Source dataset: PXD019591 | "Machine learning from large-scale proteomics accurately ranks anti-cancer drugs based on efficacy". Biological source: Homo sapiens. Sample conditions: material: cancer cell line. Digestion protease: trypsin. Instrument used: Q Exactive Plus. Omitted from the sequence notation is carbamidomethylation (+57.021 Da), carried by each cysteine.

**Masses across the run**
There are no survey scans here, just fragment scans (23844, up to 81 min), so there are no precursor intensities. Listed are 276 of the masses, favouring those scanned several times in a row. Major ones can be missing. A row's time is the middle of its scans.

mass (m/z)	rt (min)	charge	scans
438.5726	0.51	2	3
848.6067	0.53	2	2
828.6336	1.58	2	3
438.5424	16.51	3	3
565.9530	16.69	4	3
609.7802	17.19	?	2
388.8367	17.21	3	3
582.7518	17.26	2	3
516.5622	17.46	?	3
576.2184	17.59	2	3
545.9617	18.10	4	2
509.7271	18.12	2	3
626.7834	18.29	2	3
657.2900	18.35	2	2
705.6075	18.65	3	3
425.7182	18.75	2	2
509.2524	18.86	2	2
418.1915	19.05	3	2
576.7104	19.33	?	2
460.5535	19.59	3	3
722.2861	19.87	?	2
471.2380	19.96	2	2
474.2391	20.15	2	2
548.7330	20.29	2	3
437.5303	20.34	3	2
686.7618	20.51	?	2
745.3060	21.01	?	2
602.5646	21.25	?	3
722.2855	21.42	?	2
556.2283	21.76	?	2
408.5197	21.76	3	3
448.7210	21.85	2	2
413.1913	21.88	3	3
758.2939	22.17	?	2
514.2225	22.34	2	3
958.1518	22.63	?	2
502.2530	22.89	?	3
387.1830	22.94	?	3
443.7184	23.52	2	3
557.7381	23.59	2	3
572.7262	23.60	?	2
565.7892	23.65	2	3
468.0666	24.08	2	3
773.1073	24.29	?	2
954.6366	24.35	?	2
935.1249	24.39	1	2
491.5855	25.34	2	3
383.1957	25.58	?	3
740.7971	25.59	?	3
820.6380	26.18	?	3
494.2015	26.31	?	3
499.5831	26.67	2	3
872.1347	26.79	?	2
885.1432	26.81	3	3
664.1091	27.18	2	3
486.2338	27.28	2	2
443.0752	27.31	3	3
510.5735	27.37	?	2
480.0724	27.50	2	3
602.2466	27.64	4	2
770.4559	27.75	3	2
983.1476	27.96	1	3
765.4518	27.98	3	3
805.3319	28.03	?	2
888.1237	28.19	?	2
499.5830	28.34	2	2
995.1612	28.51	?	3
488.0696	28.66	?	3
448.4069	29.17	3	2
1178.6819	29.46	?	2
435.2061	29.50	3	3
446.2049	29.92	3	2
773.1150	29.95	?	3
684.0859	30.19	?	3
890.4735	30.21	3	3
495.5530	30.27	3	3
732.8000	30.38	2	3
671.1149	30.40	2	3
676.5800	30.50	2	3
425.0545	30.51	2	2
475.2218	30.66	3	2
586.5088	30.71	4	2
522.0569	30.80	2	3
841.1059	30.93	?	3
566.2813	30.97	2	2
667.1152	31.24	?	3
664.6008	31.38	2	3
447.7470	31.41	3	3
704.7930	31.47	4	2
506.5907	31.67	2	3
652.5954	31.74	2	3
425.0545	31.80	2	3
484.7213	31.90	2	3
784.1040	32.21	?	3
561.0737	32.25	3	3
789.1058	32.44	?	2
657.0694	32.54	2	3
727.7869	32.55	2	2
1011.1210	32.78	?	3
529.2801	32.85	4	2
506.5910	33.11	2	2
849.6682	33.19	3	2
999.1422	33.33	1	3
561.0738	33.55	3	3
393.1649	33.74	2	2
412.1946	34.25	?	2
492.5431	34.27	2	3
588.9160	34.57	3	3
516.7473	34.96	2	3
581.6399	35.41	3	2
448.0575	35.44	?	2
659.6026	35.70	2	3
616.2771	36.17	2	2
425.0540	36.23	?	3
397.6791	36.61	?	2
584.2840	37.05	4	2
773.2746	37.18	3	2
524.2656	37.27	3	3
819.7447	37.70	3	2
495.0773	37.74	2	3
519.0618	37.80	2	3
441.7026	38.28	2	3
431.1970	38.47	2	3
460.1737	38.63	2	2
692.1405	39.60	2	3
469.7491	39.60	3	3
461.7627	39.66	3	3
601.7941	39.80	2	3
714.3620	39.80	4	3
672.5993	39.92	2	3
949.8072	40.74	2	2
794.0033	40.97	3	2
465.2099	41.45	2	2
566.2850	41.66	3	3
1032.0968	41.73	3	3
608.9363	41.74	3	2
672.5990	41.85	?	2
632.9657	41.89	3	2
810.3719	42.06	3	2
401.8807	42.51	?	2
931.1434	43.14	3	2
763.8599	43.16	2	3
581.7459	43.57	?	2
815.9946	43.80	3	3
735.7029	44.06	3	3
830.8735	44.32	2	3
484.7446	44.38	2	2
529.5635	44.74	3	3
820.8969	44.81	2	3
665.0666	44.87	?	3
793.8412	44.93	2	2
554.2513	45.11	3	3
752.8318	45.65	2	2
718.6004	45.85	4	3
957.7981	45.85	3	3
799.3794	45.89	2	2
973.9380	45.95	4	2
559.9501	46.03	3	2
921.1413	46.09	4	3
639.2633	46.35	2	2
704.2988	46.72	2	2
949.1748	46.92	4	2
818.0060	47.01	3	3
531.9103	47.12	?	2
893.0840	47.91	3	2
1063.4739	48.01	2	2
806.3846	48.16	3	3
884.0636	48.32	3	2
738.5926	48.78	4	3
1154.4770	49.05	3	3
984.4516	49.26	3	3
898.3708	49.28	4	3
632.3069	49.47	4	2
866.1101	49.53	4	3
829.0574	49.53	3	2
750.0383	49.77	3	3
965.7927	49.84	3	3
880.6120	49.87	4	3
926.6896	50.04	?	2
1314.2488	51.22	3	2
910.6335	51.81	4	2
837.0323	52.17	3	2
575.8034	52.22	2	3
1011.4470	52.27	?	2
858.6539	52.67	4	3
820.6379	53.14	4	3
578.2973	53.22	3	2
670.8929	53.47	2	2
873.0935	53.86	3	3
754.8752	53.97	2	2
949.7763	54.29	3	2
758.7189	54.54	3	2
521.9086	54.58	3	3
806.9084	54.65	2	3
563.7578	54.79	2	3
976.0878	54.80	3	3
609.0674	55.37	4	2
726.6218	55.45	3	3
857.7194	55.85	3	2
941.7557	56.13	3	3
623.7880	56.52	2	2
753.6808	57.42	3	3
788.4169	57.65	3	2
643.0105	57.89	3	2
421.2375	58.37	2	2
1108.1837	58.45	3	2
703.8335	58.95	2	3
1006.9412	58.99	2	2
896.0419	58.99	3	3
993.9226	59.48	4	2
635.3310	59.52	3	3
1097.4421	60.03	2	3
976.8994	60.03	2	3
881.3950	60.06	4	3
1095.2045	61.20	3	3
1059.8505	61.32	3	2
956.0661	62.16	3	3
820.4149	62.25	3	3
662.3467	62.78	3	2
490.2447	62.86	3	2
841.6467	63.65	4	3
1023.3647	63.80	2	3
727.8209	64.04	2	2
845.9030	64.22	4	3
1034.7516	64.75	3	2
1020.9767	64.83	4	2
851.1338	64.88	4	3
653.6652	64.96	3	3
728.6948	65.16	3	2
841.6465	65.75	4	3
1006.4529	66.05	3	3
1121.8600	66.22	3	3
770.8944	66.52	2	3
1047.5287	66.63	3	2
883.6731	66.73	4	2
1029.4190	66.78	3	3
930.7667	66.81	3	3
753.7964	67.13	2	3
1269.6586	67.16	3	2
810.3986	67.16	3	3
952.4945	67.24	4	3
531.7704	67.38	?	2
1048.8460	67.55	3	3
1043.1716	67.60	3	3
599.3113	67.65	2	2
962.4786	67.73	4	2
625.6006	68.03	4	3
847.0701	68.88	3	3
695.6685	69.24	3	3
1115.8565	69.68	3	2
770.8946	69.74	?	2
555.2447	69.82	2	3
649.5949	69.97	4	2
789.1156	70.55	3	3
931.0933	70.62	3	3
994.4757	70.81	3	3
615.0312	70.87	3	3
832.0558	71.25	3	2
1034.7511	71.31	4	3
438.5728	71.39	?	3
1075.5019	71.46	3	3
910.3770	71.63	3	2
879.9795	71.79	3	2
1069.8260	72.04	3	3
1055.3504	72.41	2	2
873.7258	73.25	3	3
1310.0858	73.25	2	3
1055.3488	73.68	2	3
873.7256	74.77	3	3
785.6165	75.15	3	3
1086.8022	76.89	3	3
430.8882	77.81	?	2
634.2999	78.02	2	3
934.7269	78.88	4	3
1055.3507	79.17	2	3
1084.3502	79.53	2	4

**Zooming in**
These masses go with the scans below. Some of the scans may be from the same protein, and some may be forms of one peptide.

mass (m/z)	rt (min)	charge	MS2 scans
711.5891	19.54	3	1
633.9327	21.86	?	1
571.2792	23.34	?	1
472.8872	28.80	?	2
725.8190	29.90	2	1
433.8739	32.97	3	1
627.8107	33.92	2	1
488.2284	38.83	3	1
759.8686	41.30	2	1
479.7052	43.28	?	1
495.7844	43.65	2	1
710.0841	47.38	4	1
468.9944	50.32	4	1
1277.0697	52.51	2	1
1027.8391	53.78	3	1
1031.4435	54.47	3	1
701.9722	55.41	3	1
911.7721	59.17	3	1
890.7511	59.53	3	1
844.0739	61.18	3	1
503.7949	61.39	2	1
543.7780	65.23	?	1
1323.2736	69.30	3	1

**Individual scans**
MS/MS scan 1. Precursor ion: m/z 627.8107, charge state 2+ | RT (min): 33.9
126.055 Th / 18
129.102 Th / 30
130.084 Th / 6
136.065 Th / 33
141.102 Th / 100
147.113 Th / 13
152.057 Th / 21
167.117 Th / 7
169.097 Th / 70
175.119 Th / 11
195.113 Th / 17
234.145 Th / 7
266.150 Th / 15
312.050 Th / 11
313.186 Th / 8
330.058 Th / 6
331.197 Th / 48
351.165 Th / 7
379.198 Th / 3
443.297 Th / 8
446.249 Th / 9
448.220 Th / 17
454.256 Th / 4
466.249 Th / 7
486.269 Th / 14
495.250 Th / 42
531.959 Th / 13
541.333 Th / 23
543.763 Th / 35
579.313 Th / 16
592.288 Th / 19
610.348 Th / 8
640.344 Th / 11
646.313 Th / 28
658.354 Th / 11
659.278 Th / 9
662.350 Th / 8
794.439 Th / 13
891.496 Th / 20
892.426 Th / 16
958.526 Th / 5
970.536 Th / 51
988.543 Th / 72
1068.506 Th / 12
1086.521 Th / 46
Annotation: [(147.113, "y1"), (234.145, "y2"), (331.197, "y3"), (541.333, "y5"), (892.426, "y8"), (1086.521, "y10"), (543.763, "y10^2"), (592.288, "y11^2"), (169.097, "b2"), (266.150, "b3"), (129.102, "y1-H2O"), (130.084, "y1-NH3"), (313.186, "y3-H2O"), (610.348, "y6-H3PO4"), (794.439, "y8-H3PO4"), (891.496, "y9-H3PO4"), (446.249, "y9-H3PO4^2"), (988.543, "y10-H3PO4"), (1068.506, "y10-H2O"), (141.102, "a2"), (167.117, "int PP-CO"), (195.113, "int PP"), (379.198, "int PPPS"), (659.278, "int PPSS[+79.9663]PL")]
Suggested sequence: APPPPSS[+79.9663]PLPSK
Confidence in the match: 95%
Source protein: Ubiquitin-associated protein 2-like (UBAP2L, Q14157)

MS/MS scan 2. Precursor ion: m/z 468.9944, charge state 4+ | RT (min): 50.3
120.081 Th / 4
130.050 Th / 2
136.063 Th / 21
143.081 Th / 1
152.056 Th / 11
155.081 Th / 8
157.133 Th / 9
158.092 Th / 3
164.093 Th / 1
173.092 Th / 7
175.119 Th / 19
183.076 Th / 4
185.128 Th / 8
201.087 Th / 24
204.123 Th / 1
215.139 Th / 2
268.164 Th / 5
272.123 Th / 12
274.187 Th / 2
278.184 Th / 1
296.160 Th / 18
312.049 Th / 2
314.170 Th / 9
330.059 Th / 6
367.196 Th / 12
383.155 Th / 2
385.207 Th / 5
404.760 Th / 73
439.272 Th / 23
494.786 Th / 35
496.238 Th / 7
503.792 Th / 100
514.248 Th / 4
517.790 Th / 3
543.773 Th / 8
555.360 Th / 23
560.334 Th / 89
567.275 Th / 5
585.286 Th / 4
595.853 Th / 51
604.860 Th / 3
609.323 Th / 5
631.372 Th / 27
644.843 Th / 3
Annotation: [(175.119, "y1"), (274.187, "y2"), (555.360, "y5"), (278.184, "y5^2"), (404.760, "y7^2"), (609.323, "y10^2"), (644.843, "y11^2"), (201.087, "b2"), (314.170, "b3"), (385.207, "b4"), (514.248, "b5"), (585.286, "b6"), (158.092, "y1-NH3"), (439.272, "y8-H3PO4^2"), (503.792, "y9-H3PO4^2"), (543.773, "y9-H2O^2"), (560.334, "y10-H3PO4^2"), (595.853, "y11-H3PO4^2"), (631.372, "y12-H3PO4^2"), (183.076, "b2-H2O"), (296.160, "b3-H2O"), (367.196, "b4-H2O"), (496.238, "b5-H2O"), (567.275, "b6-H2O"), (173.092, "a2"), (143.081, "int AA"), (157.133, "int AL-CO"), (185.128, "int AL"), (272.123, "int AEA")]
Suggested sequence: EALAEAALES[+79.9663]PRPALVR
Confidence in the match: 99%
Source protein: Na(+)/H(+) exchange regulatory cofactor NHE-RF1 (NHERF1, O14745)

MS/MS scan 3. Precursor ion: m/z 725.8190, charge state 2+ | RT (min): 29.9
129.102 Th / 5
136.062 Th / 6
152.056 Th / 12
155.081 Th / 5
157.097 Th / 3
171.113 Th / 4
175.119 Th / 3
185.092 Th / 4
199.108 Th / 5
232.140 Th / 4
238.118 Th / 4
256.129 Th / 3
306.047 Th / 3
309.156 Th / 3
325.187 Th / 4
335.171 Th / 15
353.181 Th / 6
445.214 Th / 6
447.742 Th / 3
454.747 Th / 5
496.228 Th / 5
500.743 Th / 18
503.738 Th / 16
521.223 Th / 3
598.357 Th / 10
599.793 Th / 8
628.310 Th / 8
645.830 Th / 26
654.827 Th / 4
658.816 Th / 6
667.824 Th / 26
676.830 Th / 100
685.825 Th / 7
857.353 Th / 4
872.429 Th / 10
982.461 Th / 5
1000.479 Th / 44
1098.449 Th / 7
Annotation: [(175.119, "y1"), (232.140, "y2"), (857.353, "y8"), (1098.449, "y11"), (155.081, "b2"), (353.181, "b4"), (445.214, "y5-H3PO4"), (1000.479, "y11-H3PO4"), (500.743, "y11-H3PO4^2"), (599.793, "y13-H3PO4^2"), (628.310, "y14-H3PO4^2"), (335.171, "b4-H2O"), (325.187, "a4"), (676.830, "precursor-H3PO4^2"), (129.102, "int VG-CO"), (157.097, "int VG"), (171.113, "int PT-CO"), (185.092, "int PS"), (199.108, "int PT"), (238.118, "int GPT-H2O"), (256.129, "int GPT")]
Suggested sequence: PGPTPSGTNVGS[+79.9663]SGR
Confidence in the match: 45%
Other candidates: PGPTPSGTNVGSS[+79.9663]GR (45%)
The site of the modification is ambiguous.
Source protein: Protein transport protein Sec61 subunit beta (SEC61B, P60468)

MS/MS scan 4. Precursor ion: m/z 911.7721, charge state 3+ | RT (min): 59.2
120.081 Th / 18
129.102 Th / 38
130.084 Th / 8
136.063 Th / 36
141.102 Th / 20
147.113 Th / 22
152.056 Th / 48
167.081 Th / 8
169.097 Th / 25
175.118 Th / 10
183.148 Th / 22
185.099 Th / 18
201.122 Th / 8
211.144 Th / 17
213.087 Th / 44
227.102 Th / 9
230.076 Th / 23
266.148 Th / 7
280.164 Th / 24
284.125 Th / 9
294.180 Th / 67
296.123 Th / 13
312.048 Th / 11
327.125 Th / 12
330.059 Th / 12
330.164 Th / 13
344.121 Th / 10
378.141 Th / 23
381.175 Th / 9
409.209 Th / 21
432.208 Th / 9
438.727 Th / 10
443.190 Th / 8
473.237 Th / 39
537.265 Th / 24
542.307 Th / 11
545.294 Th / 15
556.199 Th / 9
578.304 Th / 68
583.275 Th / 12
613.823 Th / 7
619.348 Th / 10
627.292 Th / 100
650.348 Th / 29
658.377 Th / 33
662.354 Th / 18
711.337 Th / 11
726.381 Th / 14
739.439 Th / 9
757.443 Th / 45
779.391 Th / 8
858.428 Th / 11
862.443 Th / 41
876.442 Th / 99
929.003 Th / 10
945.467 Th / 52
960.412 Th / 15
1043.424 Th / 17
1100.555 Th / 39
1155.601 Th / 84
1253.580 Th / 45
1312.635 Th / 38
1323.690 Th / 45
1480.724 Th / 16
Annotation: [(147.113, "y1"), (294.180, "y2"), (409.209, "y3"), (537.265, "y4"), (650.348, "y5"), (779.391, "y6"), (876.442, "y7"), (438.727, "y7^2"), (1253.580, "y10"), (627.292, "y10^2"), (711.337, "y12^2"), (432.208, "b4"), (545.294, "b5"), (658.377, "b6"), (757.443, "b7"), (1100.555, "b10"), (1312.635, "b12"), (1480.724, "b14"), (129.102, "y1-H2O"), (130.084, "y1-NH3"), (858.428, "y7-H2O"), (945.467, "y8-H3PO4"), (473.237, "y8-H3PO4^2"), (1155.601, "y10-H3PO4"), (578.304, "y10-H3PO4^2"), (613.823, "y11-H3PO4^2"), (1323.690, "y12-H3PO4"), (662.354, "y12-H3PO4^2"), (739.439, "b7-H2O"), (141.102, "int PA-CO"), (169.097, "int PA"), (183.148, "int PL-CO"), (211.144, "int PL"), (213.087, "int PD"), (227.102, "int PE"), (230.076, "int ND"), (266.148, "int PAP"), (284.125, "int DPA"), (330.164, "int TDL"), (344.121, "int NDN"), (378.141, "int PLS[+79.9663]"), (381.175, "int PDPA"), (443.190, "int VNDN"), (583.275, "int PELQD"), (120.081, "Imm-F")]
Suggested sequence: SKTDLLVNDNPDPAPLS[+79.9663]PELQDFK
Confidence in the match: 99%
Source protein: Zinc finger transcription factor Trps1 (TRPS1, Q9UHF7)

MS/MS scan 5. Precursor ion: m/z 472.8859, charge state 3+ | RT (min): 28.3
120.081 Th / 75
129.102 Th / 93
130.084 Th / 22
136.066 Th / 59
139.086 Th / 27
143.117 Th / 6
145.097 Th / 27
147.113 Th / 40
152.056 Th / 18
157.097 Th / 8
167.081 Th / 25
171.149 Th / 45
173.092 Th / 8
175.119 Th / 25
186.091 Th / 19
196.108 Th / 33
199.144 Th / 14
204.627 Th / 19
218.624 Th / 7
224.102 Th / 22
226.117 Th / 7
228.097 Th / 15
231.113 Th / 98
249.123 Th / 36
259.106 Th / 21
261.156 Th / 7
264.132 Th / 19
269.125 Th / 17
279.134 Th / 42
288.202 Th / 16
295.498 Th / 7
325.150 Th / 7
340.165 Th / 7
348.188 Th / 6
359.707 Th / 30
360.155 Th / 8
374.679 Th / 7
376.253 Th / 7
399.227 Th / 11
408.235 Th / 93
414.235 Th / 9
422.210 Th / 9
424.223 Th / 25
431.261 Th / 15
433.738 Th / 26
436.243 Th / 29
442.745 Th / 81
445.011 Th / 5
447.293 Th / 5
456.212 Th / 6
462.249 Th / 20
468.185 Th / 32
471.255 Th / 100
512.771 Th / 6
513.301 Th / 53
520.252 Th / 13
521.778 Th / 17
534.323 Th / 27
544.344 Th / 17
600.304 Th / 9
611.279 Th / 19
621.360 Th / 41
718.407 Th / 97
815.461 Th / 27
Annotation: [(147.113, "y1"), (376.253, "y3"), (447.293, "y4"), (534.323, "y5"), (621.360, "y6"), (718.407, "y7"), (359.707, "y7^2"), (815.461, "y8"), (408.235, "y8^2"), (520.252, "y10^2"), (129.102, "y1-H2O"), (130.084, "y1-NH3"), (399.227, "y8-H2O^2"), (442.745, "y9-H3PO4^2"), (471.255, "y10-H3PO4^2"), (521.778, "y11-H3PO4^2"), (259.106, "b2-H2O"), (360.155, "b3-H2O"), (249.123, "a2"), (145.097, "int AT-CO"), (173.092, "int AT"), (120.081, "Imm-F")]
Suggested sequence: EFTGS[+79.9663]PPSSATKK
Confidence in the match: 99%
Source protein: TBC1 domain family member 5 (TBC1D5, Q92609)

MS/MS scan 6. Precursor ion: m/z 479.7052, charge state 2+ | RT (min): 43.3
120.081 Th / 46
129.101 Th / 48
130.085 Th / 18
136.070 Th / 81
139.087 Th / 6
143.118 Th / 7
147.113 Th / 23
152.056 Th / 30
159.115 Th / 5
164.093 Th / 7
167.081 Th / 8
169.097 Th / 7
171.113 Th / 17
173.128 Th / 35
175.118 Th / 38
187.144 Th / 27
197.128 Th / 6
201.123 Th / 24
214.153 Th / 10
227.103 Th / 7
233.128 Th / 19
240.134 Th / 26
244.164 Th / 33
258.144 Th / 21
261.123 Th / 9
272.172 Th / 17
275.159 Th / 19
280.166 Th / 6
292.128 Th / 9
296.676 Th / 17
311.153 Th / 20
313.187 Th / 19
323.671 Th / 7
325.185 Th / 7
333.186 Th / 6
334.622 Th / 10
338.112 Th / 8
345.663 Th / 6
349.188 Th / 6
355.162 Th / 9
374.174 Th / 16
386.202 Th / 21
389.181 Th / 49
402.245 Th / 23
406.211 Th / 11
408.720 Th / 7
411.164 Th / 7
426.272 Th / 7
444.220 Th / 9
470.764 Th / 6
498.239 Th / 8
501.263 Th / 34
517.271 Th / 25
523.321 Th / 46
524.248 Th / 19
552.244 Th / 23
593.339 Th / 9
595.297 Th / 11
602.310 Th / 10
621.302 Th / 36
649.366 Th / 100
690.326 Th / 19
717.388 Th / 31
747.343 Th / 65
Annotation: [(147.113, "y1"), (244.164, "y2"), (411.164, "y3"), (524.248, "y4"), (621.302, "y5"), (311.153, "y5^2"), (171.113, "b2"), (338.112, "b3"), (129.101, "y1-H2O"), (130.085, "y1-NH3"), (313.187, "y3-H3PO4"), (426.272, "y4-H3PO4"), (523.321, "y5-H3PO4"), (690.326, "y6-H3PO4"), (345.663, "y6-H3PO4^2"), (747.343, "y7-H3PO4"), (374.174, "y7-H3PO4^2"), (240.134, "b3-H3PO4"), (143.118, "a2")]
Suggested sequence: IGS[+79.9663]PLS[+79.9663]PK
Confidence in the match: 99%
Source protein: La-related protein 1B (LARP1B, Q659C4)

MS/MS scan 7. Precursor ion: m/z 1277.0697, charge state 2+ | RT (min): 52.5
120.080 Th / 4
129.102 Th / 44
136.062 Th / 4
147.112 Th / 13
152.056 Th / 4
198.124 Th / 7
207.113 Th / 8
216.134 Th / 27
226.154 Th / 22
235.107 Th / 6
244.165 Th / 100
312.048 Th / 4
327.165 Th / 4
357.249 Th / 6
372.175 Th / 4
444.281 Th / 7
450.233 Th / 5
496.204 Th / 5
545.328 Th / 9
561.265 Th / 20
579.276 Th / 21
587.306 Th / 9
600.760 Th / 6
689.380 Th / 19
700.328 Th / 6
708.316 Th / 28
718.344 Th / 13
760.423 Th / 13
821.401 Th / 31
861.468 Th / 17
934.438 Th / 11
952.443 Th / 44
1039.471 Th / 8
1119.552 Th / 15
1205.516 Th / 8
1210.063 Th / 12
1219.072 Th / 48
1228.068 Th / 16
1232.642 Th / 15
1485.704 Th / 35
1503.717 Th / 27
Annotation: [(147.112, "y1"), (244.165, "y2"), (357.249, "y3"), (444.281, "y4"), (545.328, "y5"), (689.380, "y7"), (760.423, "y8"), (861.468, "y9"), (1119.552, "y11"), (1232.642, "y12"), (235.107, "b2"), (450.233, "b4"), (579.276, "b5"), (708.316, "b6"), (821.401, "b7"), (952.443, "b8"), (1039.471, "b9"), (129.102, "y1-H2O"), (226.154, "y2-H2O"), (1503.717, "y15-H3PO4"), (561.265, "b5-H2O"), (934.438, "b8-H2O"), (207.113, "a2"), (1228.068, "precursor-H3PO4^2"), (198.124, "int SK-H2O"), (216.134, "int SK"), (372.175, "int EEL"), (120.080, "Imm-F")]
Suggested sequence: SFSKEELMSS[+79.9663]DLEETAGSTSIPK
Confidence in the match: 95%
Other candidates: SFSKEELMS[+79.9663]SDLEETAGSTSIPK (5%)
The site of the modification is ambiguous.
Source protein: Nucleolar protein 56 (NOP56, O00567)

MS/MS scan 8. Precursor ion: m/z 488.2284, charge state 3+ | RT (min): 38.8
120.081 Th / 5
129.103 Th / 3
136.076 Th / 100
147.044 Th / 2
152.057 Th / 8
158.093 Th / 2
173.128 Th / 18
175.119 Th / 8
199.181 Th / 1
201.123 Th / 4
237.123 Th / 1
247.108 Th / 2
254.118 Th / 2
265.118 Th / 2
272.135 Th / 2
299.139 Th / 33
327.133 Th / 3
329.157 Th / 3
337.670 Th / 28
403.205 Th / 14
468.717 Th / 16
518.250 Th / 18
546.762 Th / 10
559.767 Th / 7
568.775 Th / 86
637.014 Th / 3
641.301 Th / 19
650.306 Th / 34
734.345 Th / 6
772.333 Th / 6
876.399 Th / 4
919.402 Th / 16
Annotation: [(175.119, "y1"), (403.205, "y3"), (337.670, "y5^2"), (468.717, "y7^2"), (518.250, "y8^2"), (568.775, "y9^2"), (650.306, "y10^2"), (327.133, "b2"), (158.093, "y1-NH3"), (272.135, "y2-NH3"), (329.157, "y5-NH3^2"), (772.333, "y6-NH3"), (919.402, "y7-NH3"), (559.767, "y9-H2O^2"), (641.301, "y10-H2O^2"), (299.139, "a2"), (173.128, "int TV-CO"), (201.123, "int TV"), (237.123, "int YT-CO"), (247.108, "int YT-H2O"), (265.118, "int YT"), (120.081, "Imm-F"), (136.076, "Imm-Y")]
Suggested sequence: YYTVFDRDNNR
Confidence in the match: 99%
Source protein: Cathepsin D (CTSD, P07339)

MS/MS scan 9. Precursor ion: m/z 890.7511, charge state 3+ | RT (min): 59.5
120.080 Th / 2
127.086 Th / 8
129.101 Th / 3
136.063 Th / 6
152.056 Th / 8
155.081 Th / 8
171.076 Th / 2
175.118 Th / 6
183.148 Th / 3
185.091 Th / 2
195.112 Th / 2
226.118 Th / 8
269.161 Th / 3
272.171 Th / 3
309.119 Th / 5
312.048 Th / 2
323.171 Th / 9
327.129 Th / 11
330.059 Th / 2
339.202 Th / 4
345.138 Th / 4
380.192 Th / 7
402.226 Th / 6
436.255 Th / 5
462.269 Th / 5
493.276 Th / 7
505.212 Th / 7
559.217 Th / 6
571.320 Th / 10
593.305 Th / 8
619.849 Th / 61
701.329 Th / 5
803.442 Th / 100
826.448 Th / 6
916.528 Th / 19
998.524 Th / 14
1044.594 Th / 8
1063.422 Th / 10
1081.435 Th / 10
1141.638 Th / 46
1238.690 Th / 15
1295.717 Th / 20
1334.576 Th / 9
Annotation: [(175.118, "y1"), (462.269, "y4"), (593.305, "y5"), (803.442, "y7"), (402.226, "y7^2"), (916.528, "y8"), (1044.594, "y9"), (1141.638, "y10"), (571.320, "y10^2"), (1238.690, "y11"), (619.849, "y11^2"), (1295.717, "y12"), (345.138, "b3"), (998.524, "y20-H3PO4^2"), (327.129, "b3-H2O"), (559.217, "b5-H2O"), (1081.435, "b11-H3PO4"), (1334.576, "b14-H3PO4"), (127.086, "int GP-CO"), (155.081, "int GP"), (185.091, "int PS"), (195.112, "int PP"), (226.118, "int PQ"), (323.171, "int PPQ"), (339.202, "int PQL"), (380.192, "int GPPQ"), (436.255, "int PPQL")]
Suggested sequence: ESQMTPSHGGS[+79.9663]PVGPPQLPIMSSLR
Confidence in the match: 80%
Other candidates: ESQMTPS[+79.9663]HGGSPVGPPQLPIMSSLR (15%)
The site of the modification is ambiguous.
Source protein: Peregrin (BRPF1, P55201)

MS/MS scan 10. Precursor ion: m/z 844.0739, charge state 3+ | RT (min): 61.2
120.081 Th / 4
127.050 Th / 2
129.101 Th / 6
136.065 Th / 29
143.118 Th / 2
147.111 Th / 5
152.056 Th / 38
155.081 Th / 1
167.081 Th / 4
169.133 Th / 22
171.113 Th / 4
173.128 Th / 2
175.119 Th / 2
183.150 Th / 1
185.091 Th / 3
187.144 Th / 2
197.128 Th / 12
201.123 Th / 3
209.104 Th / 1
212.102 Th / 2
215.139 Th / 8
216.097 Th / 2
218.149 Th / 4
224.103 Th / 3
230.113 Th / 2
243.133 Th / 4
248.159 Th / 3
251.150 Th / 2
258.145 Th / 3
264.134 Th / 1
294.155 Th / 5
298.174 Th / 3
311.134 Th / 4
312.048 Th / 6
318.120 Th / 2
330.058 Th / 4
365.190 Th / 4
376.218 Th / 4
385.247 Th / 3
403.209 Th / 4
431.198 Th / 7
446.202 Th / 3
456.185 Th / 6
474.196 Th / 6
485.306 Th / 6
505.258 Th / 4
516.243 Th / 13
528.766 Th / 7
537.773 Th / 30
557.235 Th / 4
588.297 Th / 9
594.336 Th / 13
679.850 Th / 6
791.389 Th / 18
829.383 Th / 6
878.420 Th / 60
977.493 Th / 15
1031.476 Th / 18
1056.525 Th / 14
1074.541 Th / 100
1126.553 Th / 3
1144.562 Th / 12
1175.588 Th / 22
Annotation: [(147.111, "y1"), (248.159, "y2"), (376.218, "y3"), (505.258, "y4"), (791.389, "y7"), (878.420, "y8"), (977.493, "y9"), (1074.541, "y10"), (537.773, "y10^2"), (1175.588, "y11"), (588.297, "y11^2"), (129.101, "y1-H2O"), (431.198, "y8-NH3^2"), (1056.525, "y10-H2O"), (528.766, "y10-H2O^2"), (127.050, "b2-H3PO4"), (224.103, "b3-H3PO4"), (311.134, "b4-H3PO4"), (474.196, "b5-H3PO4"), (1031.476, "b11-H3PO4"), (1144.562, "b12-H3PO4"), (143.118, "int LG-CO"), (167.081, "int PS-H2O"), (169.133, "int PV-CO"), (171.113, "int LG"), (173.128, "int SL-CO"), (185.091, "int PS"), (187.144, "int LT-CO"), (197.128, "int PV"), (201.123, "int SL"), (212.102, "int TQ-H2O"), (215.139, "int LT"), (230.113, "int TQ"), (258.145, "int SLG"), (298.174, "int TPV"), (385.247, "int GLLT")]
Suggested sequence: GS[+79.9663]PSYTQASLGLLTPVSGTQEQTK
Confidence in the match: 65%
Other candidates: GSPSYTQAS[+79.9663]LGLLTPVSGTQEQTK (15%); GSPS[+79.9663]YTQASLGLLTPVSGTQEQTK (15%)
The site of the modification is ambiguous.
Source protein: Zinc finger transcription factor Trps1 (TRPS1, Q9UHF7)

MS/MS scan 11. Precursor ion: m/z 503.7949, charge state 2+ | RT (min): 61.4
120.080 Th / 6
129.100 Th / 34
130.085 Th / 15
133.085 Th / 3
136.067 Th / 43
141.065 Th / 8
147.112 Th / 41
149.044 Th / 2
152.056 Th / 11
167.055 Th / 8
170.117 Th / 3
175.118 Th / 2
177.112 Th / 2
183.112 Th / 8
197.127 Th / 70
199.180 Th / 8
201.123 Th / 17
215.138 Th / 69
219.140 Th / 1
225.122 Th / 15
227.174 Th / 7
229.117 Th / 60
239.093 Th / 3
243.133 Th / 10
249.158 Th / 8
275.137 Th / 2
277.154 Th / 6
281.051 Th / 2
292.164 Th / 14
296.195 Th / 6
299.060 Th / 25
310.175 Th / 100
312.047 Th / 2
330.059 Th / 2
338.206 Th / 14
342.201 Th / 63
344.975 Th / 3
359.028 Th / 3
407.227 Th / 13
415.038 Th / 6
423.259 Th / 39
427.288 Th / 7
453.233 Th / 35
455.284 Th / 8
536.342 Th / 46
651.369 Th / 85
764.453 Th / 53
Annotation: [(147.112, "y1"), (310.175, "y2"), (423.259, "y3"), (536.342, "y4"), (651.369, "y5"), (764.453, "y6"), (243.133, "b2"), (129.100, "y1-H2O"), (130.085, "y1-NH3"), (292.164, "y2-H2O"), (225.122, "b2-H2O"), (338.206, "b3-H2O"), (453.233, "b4-H2O"), (215.138, "a2"), (199.180, "int LL-CO"), (201.123, "int LD-CO"), (227.174, "int LL"), (229.117, "int LD"), (249.158, "int LY-CO"), (277.154, "int LY"), (342.201, "int LLD"), (455.284, "int LLDL")]
Suggested sequence: ELLDLLYK
Confidence in the match: 99%
Source protein: Adenosine deaminase (ADA, P00813)

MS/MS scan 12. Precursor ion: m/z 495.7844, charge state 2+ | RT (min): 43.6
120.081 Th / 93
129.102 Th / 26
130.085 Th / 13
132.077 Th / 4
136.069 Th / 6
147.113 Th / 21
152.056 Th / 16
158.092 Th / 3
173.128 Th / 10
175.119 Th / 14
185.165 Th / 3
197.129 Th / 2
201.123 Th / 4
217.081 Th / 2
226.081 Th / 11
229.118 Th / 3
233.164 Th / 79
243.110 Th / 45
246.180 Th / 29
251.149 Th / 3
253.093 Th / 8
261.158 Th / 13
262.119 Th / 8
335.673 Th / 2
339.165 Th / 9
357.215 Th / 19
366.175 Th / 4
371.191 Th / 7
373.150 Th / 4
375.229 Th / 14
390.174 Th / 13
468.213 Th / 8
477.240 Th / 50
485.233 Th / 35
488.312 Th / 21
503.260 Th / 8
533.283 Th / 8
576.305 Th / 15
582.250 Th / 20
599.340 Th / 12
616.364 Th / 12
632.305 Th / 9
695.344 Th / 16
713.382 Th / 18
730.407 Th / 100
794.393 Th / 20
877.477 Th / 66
Annotation: [(147.113, "y1"), (246.180, "y2"), (488.312, "y4"), (616.364, "y5"), (730.407, "y6"), (877.477, "y7"), (261.158, "b2"), (503.260, "b4"), (129.102, "y1-H2O"), (130.085, "y1-NH3"), (357.215, "y3-H2O"), (599.340, "y5-NH3"), (713.382, "y6-NH3"), (233.164, "a2"), (201.123, "int EV-CO"), (229.118, "int EV"), (243.110, "int NQ"), (262.119, "int FN"), (371.191, "int QLE"), (390.174, "int FNQ"), (485.233, "int NQLE"), (120.081, "Imm-F")]
Suggested sequence: IFNQLEVK
Confidence in the match: 99%
Source protein: Serine/arginine repetitive matrix protein 1 (SRRM1, Q8IYB3)

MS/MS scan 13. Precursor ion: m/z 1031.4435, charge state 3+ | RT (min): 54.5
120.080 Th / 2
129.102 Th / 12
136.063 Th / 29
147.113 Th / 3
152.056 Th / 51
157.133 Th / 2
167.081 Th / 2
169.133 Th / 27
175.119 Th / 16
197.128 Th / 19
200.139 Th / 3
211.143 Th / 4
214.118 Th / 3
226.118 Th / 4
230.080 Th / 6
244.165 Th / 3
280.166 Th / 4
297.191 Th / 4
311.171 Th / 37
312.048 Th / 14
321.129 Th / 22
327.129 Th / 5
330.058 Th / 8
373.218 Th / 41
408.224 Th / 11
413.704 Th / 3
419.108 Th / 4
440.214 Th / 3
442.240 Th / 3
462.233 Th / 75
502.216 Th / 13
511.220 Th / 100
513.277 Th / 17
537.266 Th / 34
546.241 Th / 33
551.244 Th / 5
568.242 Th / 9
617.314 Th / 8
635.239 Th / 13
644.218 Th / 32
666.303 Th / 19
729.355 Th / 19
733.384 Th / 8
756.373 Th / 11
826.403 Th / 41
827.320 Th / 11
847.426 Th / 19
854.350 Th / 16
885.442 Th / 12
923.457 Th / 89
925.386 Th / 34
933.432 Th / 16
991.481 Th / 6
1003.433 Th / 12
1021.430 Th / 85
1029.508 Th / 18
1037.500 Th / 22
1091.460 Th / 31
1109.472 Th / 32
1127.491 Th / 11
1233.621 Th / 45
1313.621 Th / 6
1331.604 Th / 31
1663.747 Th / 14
Annotation: [(175.119, "y1"), (373.218, "y3"), (827.320, "y7"), (1021.430, "y9"), (511.220, "y9^2"), (568.242, "y10^2"), (1331.604, "y12"), (666.303, "y12^2"), (419.108, "b4"), (644.218, "b6"), (854.350, "b8"), (925.386, "b9"), (1127.491, "b11"), (442.240, "y4-H3PO4"), (513.277, "y5-H3PO4"), (729.355, "y7-H3PO4"), (826.403, "y8-H3PO4"), (413.704, "y8-H3PO4^2"), (923.457, "y9-H3PO4"), (1003.433, "y9-H2O"), (462.233, "y9-H3PO4^2"), (502.216, "y9-H2O^2"), (1037.500, "y10-H3PO4"), (1233.621, "y12-H3PO4"), (617.314, "y12-H3PO4^2"), (321.129, "b4-H3PO4"), (546.241, "b6-H3PO4"), (756.373, "b8-H3PO4"), (1029.508, "b11-H3PO4"), (1109.472, "b11-H2O"), (1663.747, "b16-H3PO4"), (169.133, "int PV-CO"), (197.128, "int PV"), (211.143, "int PL"), (214.118, "int VN"), (226.118, "int PQ"), (311.171, "int PVN"), (408.224, "int PVNP"), (440.214, "int EPVN"), (635.239, "int PLS[+79.9663]QE")]
Suggested sequence: HGGS[+79.9663]PQPLATTPLS[+79.9663]QEPVNPPSEAS[+79.9663]PTR
Confidence in the match: 98%
Source protein: Serine/arginine repetitive matrix protein 2 (SRRM2, Q9UQ35)

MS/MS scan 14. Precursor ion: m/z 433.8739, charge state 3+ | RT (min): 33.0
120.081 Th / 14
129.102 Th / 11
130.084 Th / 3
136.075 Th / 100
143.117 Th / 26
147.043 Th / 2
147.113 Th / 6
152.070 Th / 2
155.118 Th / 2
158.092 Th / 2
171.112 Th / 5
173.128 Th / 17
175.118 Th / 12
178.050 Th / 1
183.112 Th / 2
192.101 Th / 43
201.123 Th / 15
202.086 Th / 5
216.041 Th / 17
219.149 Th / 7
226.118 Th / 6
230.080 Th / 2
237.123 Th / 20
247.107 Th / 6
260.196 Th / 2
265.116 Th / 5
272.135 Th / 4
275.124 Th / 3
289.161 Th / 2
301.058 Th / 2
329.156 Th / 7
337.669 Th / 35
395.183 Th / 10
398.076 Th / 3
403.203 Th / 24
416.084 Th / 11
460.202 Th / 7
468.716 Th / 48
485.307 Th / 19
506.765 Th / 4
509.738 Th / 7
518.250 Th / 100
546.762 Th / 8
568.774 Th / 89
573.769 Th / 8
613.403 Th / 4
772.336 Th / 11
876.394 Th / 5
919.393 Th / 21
Relative to scan 8, the neutral mass is about 163.06 Da lighter. The peaks in common include that scan's y1, y3, y5^2, y7^2, y8^2 and y9^2.
Annotation: [(175.118, "y1"), (289.161, "y2"), (403.203, "y3"), (337.669, "y5^2"), (395.183, "y6^2"), (468.716, "y7^2"), (518.250, "y8^2"), (568.774, "y9^2"), (265.116, "b2"), (158.092, "y1-NH3"), (272.135, "y2-NH3"), (329.156, "y5-NH3^2"), (772.336, "y6-NH3"), (919.393, "y7-NH3"), (460.202, "y7-NH3^2"), (509.738, "y8-NH3^2"), (247.107, "b2-H2O"), (237.123, "a2"), (173.128, "int TV-CO"), (183.112, "int TV-H2O"), (201.123, "int TV"), (120.081, "Imm-F"), (136.075, "Imm-Y")]
Suggested sequence: YTVFDRDNNR
Confidence in the match: 99%
Source protein: Cathepsin D (CTSD, P07339)

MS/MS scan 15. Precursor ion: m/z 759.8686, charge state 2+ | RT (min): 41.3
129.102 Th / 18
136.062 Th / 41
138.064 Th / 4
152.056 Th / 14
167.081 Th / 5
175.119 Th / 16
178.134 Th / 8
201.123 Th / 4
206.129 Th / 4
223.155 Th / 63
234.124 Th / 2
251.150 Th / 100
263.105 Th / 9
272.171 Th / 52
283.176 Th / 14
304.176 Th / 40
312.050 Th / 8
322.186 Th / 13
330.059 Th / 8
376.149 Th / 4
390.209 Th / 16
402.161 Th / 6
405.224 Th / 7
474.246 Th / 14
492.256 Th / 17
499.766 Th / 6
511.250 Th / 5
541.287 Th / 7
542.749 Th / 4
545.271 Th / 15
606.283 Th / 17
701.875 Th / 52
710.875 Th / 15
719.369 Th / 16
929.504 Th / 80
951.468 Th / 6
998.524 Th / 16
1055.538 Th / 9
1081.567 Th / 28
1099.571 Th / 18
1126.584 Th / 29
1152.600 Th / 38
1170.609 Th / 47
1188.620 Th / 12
Annotation: [(175.119, "y1"), (390.209, "y4"), (606.283, "y6"), (719.369, "y7"), (929.504, "y9"), (251.150, "b2"), (322.186, "b3"), (998.524, "y10-H3PO4"), (499.766, "y10-H3PO4^2"), (1099.571, "y11-H3PO4"), (1170.609, "y12-H3PO4"), (304.176, "b3-H2O"), (405.224, "b4-H2O"), (492.256, "b5-H3PO4"), (223.155, "a2"), (710.875, "precursor-H3PO4^2"), (201.123, "int LS")]
Suggested sequence: HLATS[+79.9663]PILSEGASR
Confidence in the match: 99%
Source protein: Phosphatidate phosphatase LPIN1 (LPIN1, Q14693)

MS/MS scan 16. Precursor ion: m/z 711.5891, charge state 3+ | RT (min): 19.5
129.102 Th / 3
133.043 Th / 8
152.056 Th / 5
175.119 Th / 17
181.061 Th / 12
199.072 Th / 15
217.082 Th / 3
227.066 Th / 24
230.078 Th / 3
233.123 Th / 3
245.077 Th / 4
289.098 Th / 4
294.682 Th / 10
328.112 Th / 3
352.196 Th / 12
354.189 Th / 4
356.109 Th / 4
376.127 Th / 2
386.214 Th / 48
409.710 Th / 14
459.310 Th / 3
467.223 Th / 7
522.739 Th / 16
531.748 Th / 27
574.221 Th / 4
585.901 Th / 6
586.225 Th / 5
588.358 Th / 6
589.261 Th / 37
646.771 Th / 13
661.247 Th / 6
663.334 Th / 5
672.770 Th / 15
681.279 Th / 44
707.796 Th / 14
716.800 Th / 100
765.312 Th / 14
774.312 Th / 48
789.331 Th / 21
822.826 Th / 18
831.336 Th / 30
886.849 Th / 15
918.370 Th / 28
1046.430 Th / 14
Annotation: [(175.119, "y1"), (459.310, "y3"), (588.358, "y4"), (294.682, "y4^2"), (352.196, "y5^2"), (409.710, "y6^2"), (467.223, "y7^2"), (531.748, "y8^2"), (589.261, "y9^2"), (646.771, "y10^2"), (245.077, "b2"), (522.739, "y8-H2O^2"), (681.279, "y11-H3PO4^2"), (716.800, "y12-H3PO4^2"), (774.312, "y13-H3PO4^2"), (831.336, "y14-H3PO4^2"), (227.066, "b2-H2O"), (356.109, "b3-H2O"), (217.082, "a2"), (230.078, "int ND")]
Suggested sequence: EDENDAS[+79.9663]DDEDDDEKRR
Confidence in the match: 99%
Source protein: PAX3- and PAX7-binding protein 1 (PAXBP1, Q9Y5B6)

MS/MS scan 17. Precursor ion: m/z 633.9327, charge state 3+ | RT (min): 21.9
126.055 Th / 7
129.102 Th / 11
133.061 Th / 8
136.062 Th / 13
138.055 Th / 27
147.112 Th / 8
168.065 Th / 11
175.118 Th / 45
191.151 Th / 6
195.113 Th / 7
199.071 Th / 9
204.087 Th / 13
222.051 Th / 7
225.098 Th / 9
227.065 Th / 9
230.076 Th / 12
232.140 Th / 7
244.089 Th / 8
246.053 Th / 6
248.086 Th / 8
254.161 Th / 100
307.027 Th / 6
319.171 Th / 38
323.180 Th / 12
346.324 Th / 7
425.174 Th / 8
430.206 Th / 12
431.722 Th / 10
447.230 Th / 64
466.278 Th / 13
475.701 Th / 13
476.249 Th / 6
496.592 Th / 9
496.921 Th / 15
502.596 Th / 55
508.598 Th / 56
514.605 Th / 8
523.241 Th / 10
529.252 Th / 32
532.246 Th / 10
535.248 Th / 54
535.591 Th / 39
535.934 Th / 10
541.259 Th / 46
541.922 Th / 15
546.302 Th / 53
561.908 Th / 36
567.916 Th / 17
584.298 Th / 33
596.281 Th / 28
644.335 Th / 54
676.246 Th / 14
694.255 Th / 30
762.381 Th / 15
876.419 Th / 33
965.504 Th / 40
Annotation: [(175.118, "y1"), (232.140, "y2"), (319.171, "y3"), (447.230, "y4"), (546.302, "y5"), (762.381, "y7"), (876.419, "y8"), (254.161, "b2"), (694.255, "b6"), (430.206, "y4-NH3"), (323.180, "b3-H3PO4"), (596.281, "b6-H3PO4"), (676.246, "b6-H2O")]
Suggested sequence: RPS[+79.9663]GSEQSDNESVQSGR
Confidence in the match: 85%
Other candidates: RPSGS[+79.9663]EQSDNESVQSGR (15%)
The site of the modification is ambiguous.
Source protein: RNA polymerase-associated protein CTR9 homolog (CTR9, Q6PD62)

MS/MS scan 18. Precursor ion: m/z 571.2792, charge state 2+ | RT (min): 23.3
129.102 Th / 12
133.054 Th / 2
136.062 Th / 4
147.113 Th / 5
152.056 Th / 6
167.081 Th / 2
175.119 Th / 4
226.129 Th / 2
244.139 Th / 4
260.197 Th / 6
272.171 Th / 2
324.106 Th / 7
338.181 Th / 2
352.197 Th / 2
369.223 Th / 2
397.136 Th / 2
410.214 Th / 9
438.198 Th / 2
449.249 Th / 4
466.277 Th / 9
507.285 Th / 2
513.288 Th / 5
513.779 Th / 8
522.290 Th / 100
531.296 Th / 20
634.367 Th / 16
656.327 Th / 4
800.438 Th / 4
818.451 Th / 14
Annotation: [(175.119, "y1"), (272.171, "y2"), (369.223, "y3"), (466.277, "y4"), (634.367, "y6"), (818.451, "y8"), (324.106, "b2"), (352.197, "y3-NH3"), (449.249, "y4-NH3"), (800.438, "y8-H2O"), (226.129, "b2-H3PO4"), (410.214, "b4-H3PO4"), (338.181, "b7-H3PO4^2"), (522.290, "precursor-H3PO4^2")]
Suggested sequence: RS[+79.9663]PSPAPPPR
Confidence in the match: 95%
Source protein: Serine/arginine repetitive matrix protein 1 (SRRM1, Q8IYB3)

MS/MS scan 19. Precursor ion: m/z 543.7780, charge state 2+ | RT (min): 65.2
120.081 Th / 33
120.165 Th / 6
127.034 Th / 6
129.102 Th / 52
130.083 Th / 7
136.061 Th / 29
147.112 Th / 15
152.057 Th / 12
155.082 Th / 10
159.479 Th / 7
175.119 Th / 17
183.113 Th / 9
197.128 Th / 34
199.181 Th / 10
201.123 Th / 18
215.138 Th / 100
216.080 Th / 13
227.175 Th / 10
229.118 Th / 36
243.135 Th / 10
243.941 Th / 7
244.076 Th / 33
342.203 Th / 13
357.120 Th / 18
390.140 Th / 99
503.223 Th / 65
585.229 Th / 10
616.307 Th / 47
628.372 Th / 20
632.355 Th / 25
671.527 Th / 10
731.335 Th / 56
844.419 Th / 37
Against scan 11, this peptide measures about 79.97 Da heavier. Shared peaks include that scan's b2 and y1. Moved by the same mass: that scan's y2 to 390.140, y3 to 503.223, y4 to 616.307, y5 to 731.335, y6 to 844.419.
Annotation: [(147.112, "y1"), (390.140, "y2"), (503.223, "y3"), (616.307, "y4"), (731.335, "y5"), (844.419, "y6"), (243.135, "b2"), (129.102, "y1-H2O"), (130.083, "y1-NH3"), (215.138, "a2"), (199.181, "int LL-CO"), (201.123, "int LD-CO"), (227.175, "int LL"), (229.118, "int LD"), (342.203, "int LLD"), (357.120, "int LY[+79.9663]"), (585.229, "int DLLY[+79.9663]")]
Suggested sequence: ELLDLLY[+79.9663]K
Confidence in the match: 99%
Source protein: Adenosine deaminase (ADA, P00813)

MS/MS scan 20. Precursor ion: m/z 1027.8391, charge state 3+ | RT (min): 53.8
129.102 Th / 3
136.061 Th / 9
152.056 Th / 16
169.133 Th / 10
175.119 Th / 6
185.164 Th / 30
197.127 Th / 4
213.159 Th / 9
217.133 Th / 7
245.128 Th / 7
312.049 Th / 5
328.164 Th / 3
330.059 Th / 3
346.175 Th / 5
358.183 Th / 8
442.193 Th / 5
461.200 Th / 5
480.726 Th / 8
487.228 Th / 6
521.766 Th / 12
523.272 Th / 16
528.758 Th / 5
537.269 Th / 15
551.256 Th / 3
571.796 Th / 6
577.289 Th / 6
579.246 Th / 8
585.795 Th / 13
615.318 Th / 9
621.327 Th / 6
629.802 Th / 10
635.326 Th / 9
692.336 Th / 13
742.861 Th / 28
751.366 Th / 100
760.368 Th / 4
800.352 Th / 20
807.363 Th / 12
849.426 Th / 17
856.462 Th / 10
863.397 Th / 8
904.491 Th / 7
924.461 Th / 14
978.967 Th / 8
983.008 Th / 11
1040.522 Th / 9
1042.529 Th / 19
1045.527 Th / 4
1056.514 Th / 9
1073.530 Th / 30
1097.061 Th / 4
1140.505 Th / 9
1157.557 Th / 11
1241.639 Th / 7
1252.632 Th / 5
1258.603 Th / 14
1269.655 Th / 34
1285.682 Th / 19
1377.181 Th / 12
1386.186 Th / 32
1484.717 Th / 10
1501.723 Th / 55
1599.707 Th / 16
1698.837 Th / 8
Annotation: [(175.119, "y1"), (1140.505, "y9"), (213.159, "b2"), (904.491, "b8"), (1285.682, "b12"), (358.183, "y3-H3PO4"), (487.228, "y4-H3PO4"), (615.318, "y5-H3PO4"), (856.462, "y7-H3PO4"), (1042.529, "y9-H3PO4"), (521.766, "y9-H3PO4^2"), (1157.557, "y10-H3PO4"), (1258.603, "y11-H3PO4"), (629.802, "y11-H3PO4^2"), (1698.837, "y15-H3PO4"), (1040.522, "y19-H3PO4^2"), (1097.061, "y20-H3PO4^2"), (1386.186, "y25-H3PO4^2"), (185.164, "a2"), (328.164, "int PFT-H2O"), (346.175, "int PFT"), (442.193, "int PSQE"), (461.200, "int PFTN[+0.9840]"), (692.336, "int PSQEHL")]
Suggested sequence: VIPSQEHLNGPLPVPFTN[+0.9840]GEIQKENS[+79.9663]R
Confidence in the match: 50%
Other candidates: VIPSQEHLN[+0.9840]GPLPVPFTNGEIQKENS[+79.9663]R (40%)
Source protein: Na(+)/H(+) exchange regulatory cofactor NHE-RF1 (NHERF1, O14745)

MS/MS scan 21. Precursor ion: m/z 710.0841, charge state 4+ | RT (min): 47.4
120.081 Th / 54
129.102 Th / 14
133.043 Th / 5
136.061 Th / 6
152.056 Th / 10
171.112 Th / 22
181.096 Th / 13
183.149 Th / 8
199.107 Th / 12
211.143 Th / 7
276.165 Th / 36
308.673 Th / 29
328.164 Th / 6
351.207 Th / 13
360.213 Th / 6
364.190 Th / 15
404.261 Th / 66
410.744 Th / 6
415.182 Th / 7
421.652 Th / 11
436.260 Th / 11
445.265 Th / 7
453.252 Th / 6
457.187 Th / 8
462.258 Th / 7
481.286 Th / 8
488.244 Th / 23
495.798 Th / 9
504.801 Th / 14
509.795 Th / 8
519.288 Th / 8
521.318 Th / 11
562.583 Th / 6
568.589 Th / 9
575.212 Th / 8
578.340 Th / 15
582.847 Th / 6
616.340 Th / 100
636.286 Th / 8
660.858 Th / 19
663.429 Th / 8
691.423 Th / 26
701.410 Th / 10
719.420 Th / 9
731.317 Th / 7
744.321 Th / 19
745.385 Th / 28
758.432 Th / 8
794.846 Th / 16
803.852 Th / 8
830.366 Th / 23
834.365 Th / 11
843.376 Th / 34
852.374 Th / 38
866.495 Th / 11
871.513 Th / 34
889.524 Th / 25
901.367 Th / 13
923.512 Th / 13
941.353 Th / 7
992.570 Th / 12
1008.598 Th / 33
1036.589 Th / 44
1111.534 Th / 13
Annotation: -
Suggested sequence: none found

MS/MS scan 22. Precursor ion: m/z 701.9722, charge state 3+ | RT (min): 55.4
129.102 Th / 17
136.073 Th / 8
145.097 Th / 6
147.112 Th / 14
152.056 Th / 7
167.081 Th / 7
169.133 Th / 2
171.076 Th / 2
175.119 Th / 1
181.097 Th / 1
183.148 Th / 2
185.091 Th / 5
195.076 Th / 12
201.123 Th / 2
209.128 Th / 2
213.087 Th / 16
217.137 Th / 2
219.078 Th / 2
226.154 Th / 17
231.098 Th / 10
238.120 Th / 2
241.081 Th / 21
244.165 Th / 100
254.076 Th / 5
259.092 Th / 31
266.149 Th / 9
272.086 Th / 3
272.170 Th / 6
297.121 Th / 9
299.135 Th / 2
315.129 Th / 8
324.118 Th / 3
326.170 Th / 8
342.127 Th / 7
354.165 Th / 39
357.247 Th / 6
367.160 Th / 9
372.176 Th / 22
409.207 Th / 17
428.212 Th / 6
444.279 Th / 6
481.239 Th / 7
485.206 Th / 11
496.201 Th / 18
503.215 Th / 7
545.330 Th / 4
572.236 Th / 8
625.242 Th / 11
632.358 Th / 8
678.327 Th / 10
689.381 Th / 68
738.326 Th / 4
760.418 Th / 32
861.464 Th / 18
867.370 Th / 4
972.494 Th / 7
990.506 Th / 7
Compared with scan 7, the neutral mass is about 449.23 Da lighter. Recurring here: that scan's y1, y2, y3, y4, y5, y7, y8 and y9. Moved by the same mass: scan 7's b6 to 259.092 (b2 here), b7 to 372.176 (b3 here), b8 to 503.215 (b4 here).
Annotation: [(147.112, "y1"), (244.165, "y2"), (357.247, "y3"), (444.279, "y4"), (545.330, "y5"), (632.358, "y6"), (689.381, "y7"), (760.418, "y8"), (861.464, "y9"), (990.506, "y10"), (259.092, "b2"), (372.176, "b3"), (503.215, "b4"), (129.102, "y1-H2O"), (226.154, "y2-H2O"), (972.494, "y10-H2O"), (241.081, "b2-H2O"), (354.165, "b3-H2O"), (485.206, "b4-H2O"), (572.236, "b5-H2O"), (231.098, "a2"), (201.123, "int SI"), (219.078, "int MS")]
Suggested sequence: EELMSS[+79.9663]DLEETAGSTSIPK
Confidence in the match: 60%
Other candidates: EELMS[+79.9663]SDLEETAGSTSIPK (35%)
The site of the modification is ambiguous.
Source protein: Nucleolar protein 56 (NOP56, O00567)

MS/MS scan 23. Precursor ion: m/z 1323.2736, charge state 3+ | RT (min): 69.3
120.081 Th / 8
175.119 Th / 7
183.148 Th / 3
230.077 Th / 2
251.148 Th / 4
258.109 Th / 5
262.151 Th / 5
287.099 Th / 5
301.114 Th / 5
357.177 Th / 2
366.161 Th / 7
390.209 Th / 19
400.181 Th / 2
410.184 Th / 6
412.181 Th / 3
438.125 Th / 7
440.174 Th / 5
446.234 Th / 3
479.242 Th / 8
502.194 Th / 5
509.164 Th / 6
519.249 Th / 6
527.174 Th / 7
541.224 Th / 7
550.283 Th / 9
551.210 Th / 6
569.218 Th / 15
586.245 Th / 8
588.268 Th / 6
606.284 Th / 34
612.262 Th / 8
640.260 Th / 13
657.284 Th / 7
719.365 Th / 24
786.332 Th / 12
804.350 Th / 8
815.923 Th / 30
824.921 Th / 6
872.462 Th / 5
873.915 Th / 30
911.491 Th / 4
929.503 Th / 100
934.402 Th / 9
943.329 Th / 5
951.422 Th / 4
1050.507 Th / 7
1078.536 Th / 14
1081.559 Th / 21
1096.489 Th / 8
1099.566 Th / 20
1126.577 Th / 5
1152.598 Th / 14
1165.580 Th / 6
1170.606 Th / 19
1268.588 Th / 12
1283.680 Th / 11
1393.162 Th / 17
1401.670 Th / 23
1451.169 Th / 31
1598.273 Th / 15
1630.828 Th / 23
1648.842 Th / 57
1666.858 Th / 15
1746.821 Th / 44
Relative to scan 15, the neutral mass is about 2449.08 Da heavier. Shared peaks include scan 15's y1, y4, y6, y7 and y9.
Annotation: [(175.119, "y1"), (262.151, "y2"), (390.209, "y4"), (519.249, "y5"), (606.284, "y6"), (719.365, "y7"), (929.503, "y9"), (1268.588, "y12"), (1746.821, "y16"), (873.915, "y16^2"), (400.181, "b4"), (586.245, "b6"), (657.284, "b7"), (804.350, "b8"), (951.422, "b9"), (588.268, "y6-H2O"), (911.491, "y9-H2O"), (1099.566, "y11-H3PO4"), (1170.606, "y12-H3PO4"), (1283.680, "y13-H3PO4"), (1648.842, "y16-H3PO4"), (824.921, "y16-H3PO4^2"), (440.174, "b5-NH3"), (569.218, "b6-NH3"), (640.260, "b7-NH3"), (786.332, "b8-H2O"), (934.402, "b9-NH3"), (230.077, "int DN"), (251.148, "int HL"), (258.109, "int QE"), (287.099, "int GDN"), (301.114, "int NGE"), (357.177, "int VQE"), (366.161, "int PMH"), (479.242, "int IPMH"), (550.283, "int PMHLA"), (120.081, "Imm-F")]
Suggested sequence: LGDNGEAFFVQETDNDQEVIPMHLATS[+79.9663]PILSEGASR
Confidence in the match: 98%
Source protein: Phosphatidate phosphatase LPIN1 (LPIN1, Q14693)

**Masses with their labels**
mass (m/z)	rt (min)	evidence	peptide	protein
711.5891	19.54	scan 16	EDENDAS[+79.9663]DDEDDDEKRR	PAXBP1
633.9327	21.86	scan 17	RPS[+79.9663]GSEQSDNESVQSGR (site uncertain)	CTR9
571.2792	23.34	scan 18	RS[+79.9663]PSPAPPPR	SRRM1
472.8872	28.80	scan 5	EFTGS[+79.9663]PPSSATKK	TBC1D5
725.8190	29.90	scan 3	PGPTPSGTNVGS[+79.9663]SGR (site uncertain)	SEC61B
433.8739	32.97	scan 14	YTVFDRDNNR	CTSD
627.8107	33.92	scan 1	APPPPSS[+79.9663]PLPSK	UBAP2L
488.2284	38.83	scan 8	YYTVFDRDNNR	CTSD
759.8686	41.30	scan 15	HLATS[+79.9663]PILSEGASR	LPIN1
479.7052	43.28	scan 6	IGS[+79.9663]PLS[+79.9663]PK	LARP1B
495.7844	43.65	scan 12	IFNQLEVK	SRRM1
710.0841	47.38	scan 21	unassigned	-
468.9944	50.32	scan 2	EALAEAALES[+79.9663]PRPALVR	NHERF1
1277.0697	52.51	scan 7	SFSKEELMSS[+79.9663]DLEETAGSTSIPK (site uncertain)	NOP56
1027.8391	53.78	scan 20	VIPSQEHLNGPLPVPFTN[+0.9840]GEIQKENS[+79.9663]R (uncertain)	NHERF1
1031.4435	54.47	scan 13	HGGS[+79.9663]PQPLATTPLS[+79.9663]QEPVNPPSEAS[+79.9663]PTR	SRRM2
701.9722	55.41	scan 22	EELMSS[+79.9663]DLEETAGSTSIPK (site uncertain)	NOP56
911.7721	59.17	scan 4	SKTDLLVNDNPDPAPLS[+79.9663]PELQDFK	TRPS1
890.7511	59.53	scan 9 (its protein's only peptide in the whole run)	ESQMTPSHGGS[+79.9663]PVGPPQLPIMSSLR (site uncertain)	BRPF1 (rests on one peptide)
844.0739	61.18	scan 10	GS[+79.9663]PSYTQASLGLLTPVSGTQEQTK (site uncertain)	TRPS1
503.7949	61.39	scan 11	ELLDLLYK	ADA
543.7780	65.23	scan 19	ELLDLLY[+79.9663]K	ADA
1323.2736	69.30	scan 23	LGDNGEAFFVQETDNDQEVIPMHLATS[+79.9663]PILSEGASR	LPIN1

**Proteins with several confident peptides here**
- Scans 2 and 20: 2 peptides of Na(+)/H(+) exchange regulatory cofactor NHE-RF1 (NHERF1, O14745). These scans cover residues 244-287 of its 358 residues.
- Scans 4 and 10: 2 peptides of Zinc finger transcription factor Trps1 (TRPS1, Q9UHF7). These scans cover residues 200-223 and 802-825 of its 1281 residues.
- Scans 7 and 22: 2 peptides of Nucleolar protein 56 (NOP56, O00567). These scans cover residues 511-533 of its 594 residues.
- Scans 8 and 14: 2 peptides of Cathepsin D (CTSD, P07339). These scans cover residues 393-403 of its 412 residues.
- Scans 12 and 18: 2 peptides of Serine/arginine repetitive matrix protein 1 (SRRM1, Q8IYB3). These scans cover residues 71-78 and 559-568 of its 904 residues.
- Scans 15 and 23: 2 peptides of Phosphatidate phosphatase LPIN1 (LPIN1, Q14693). These scans cover residues 80-115 of its 890 residues.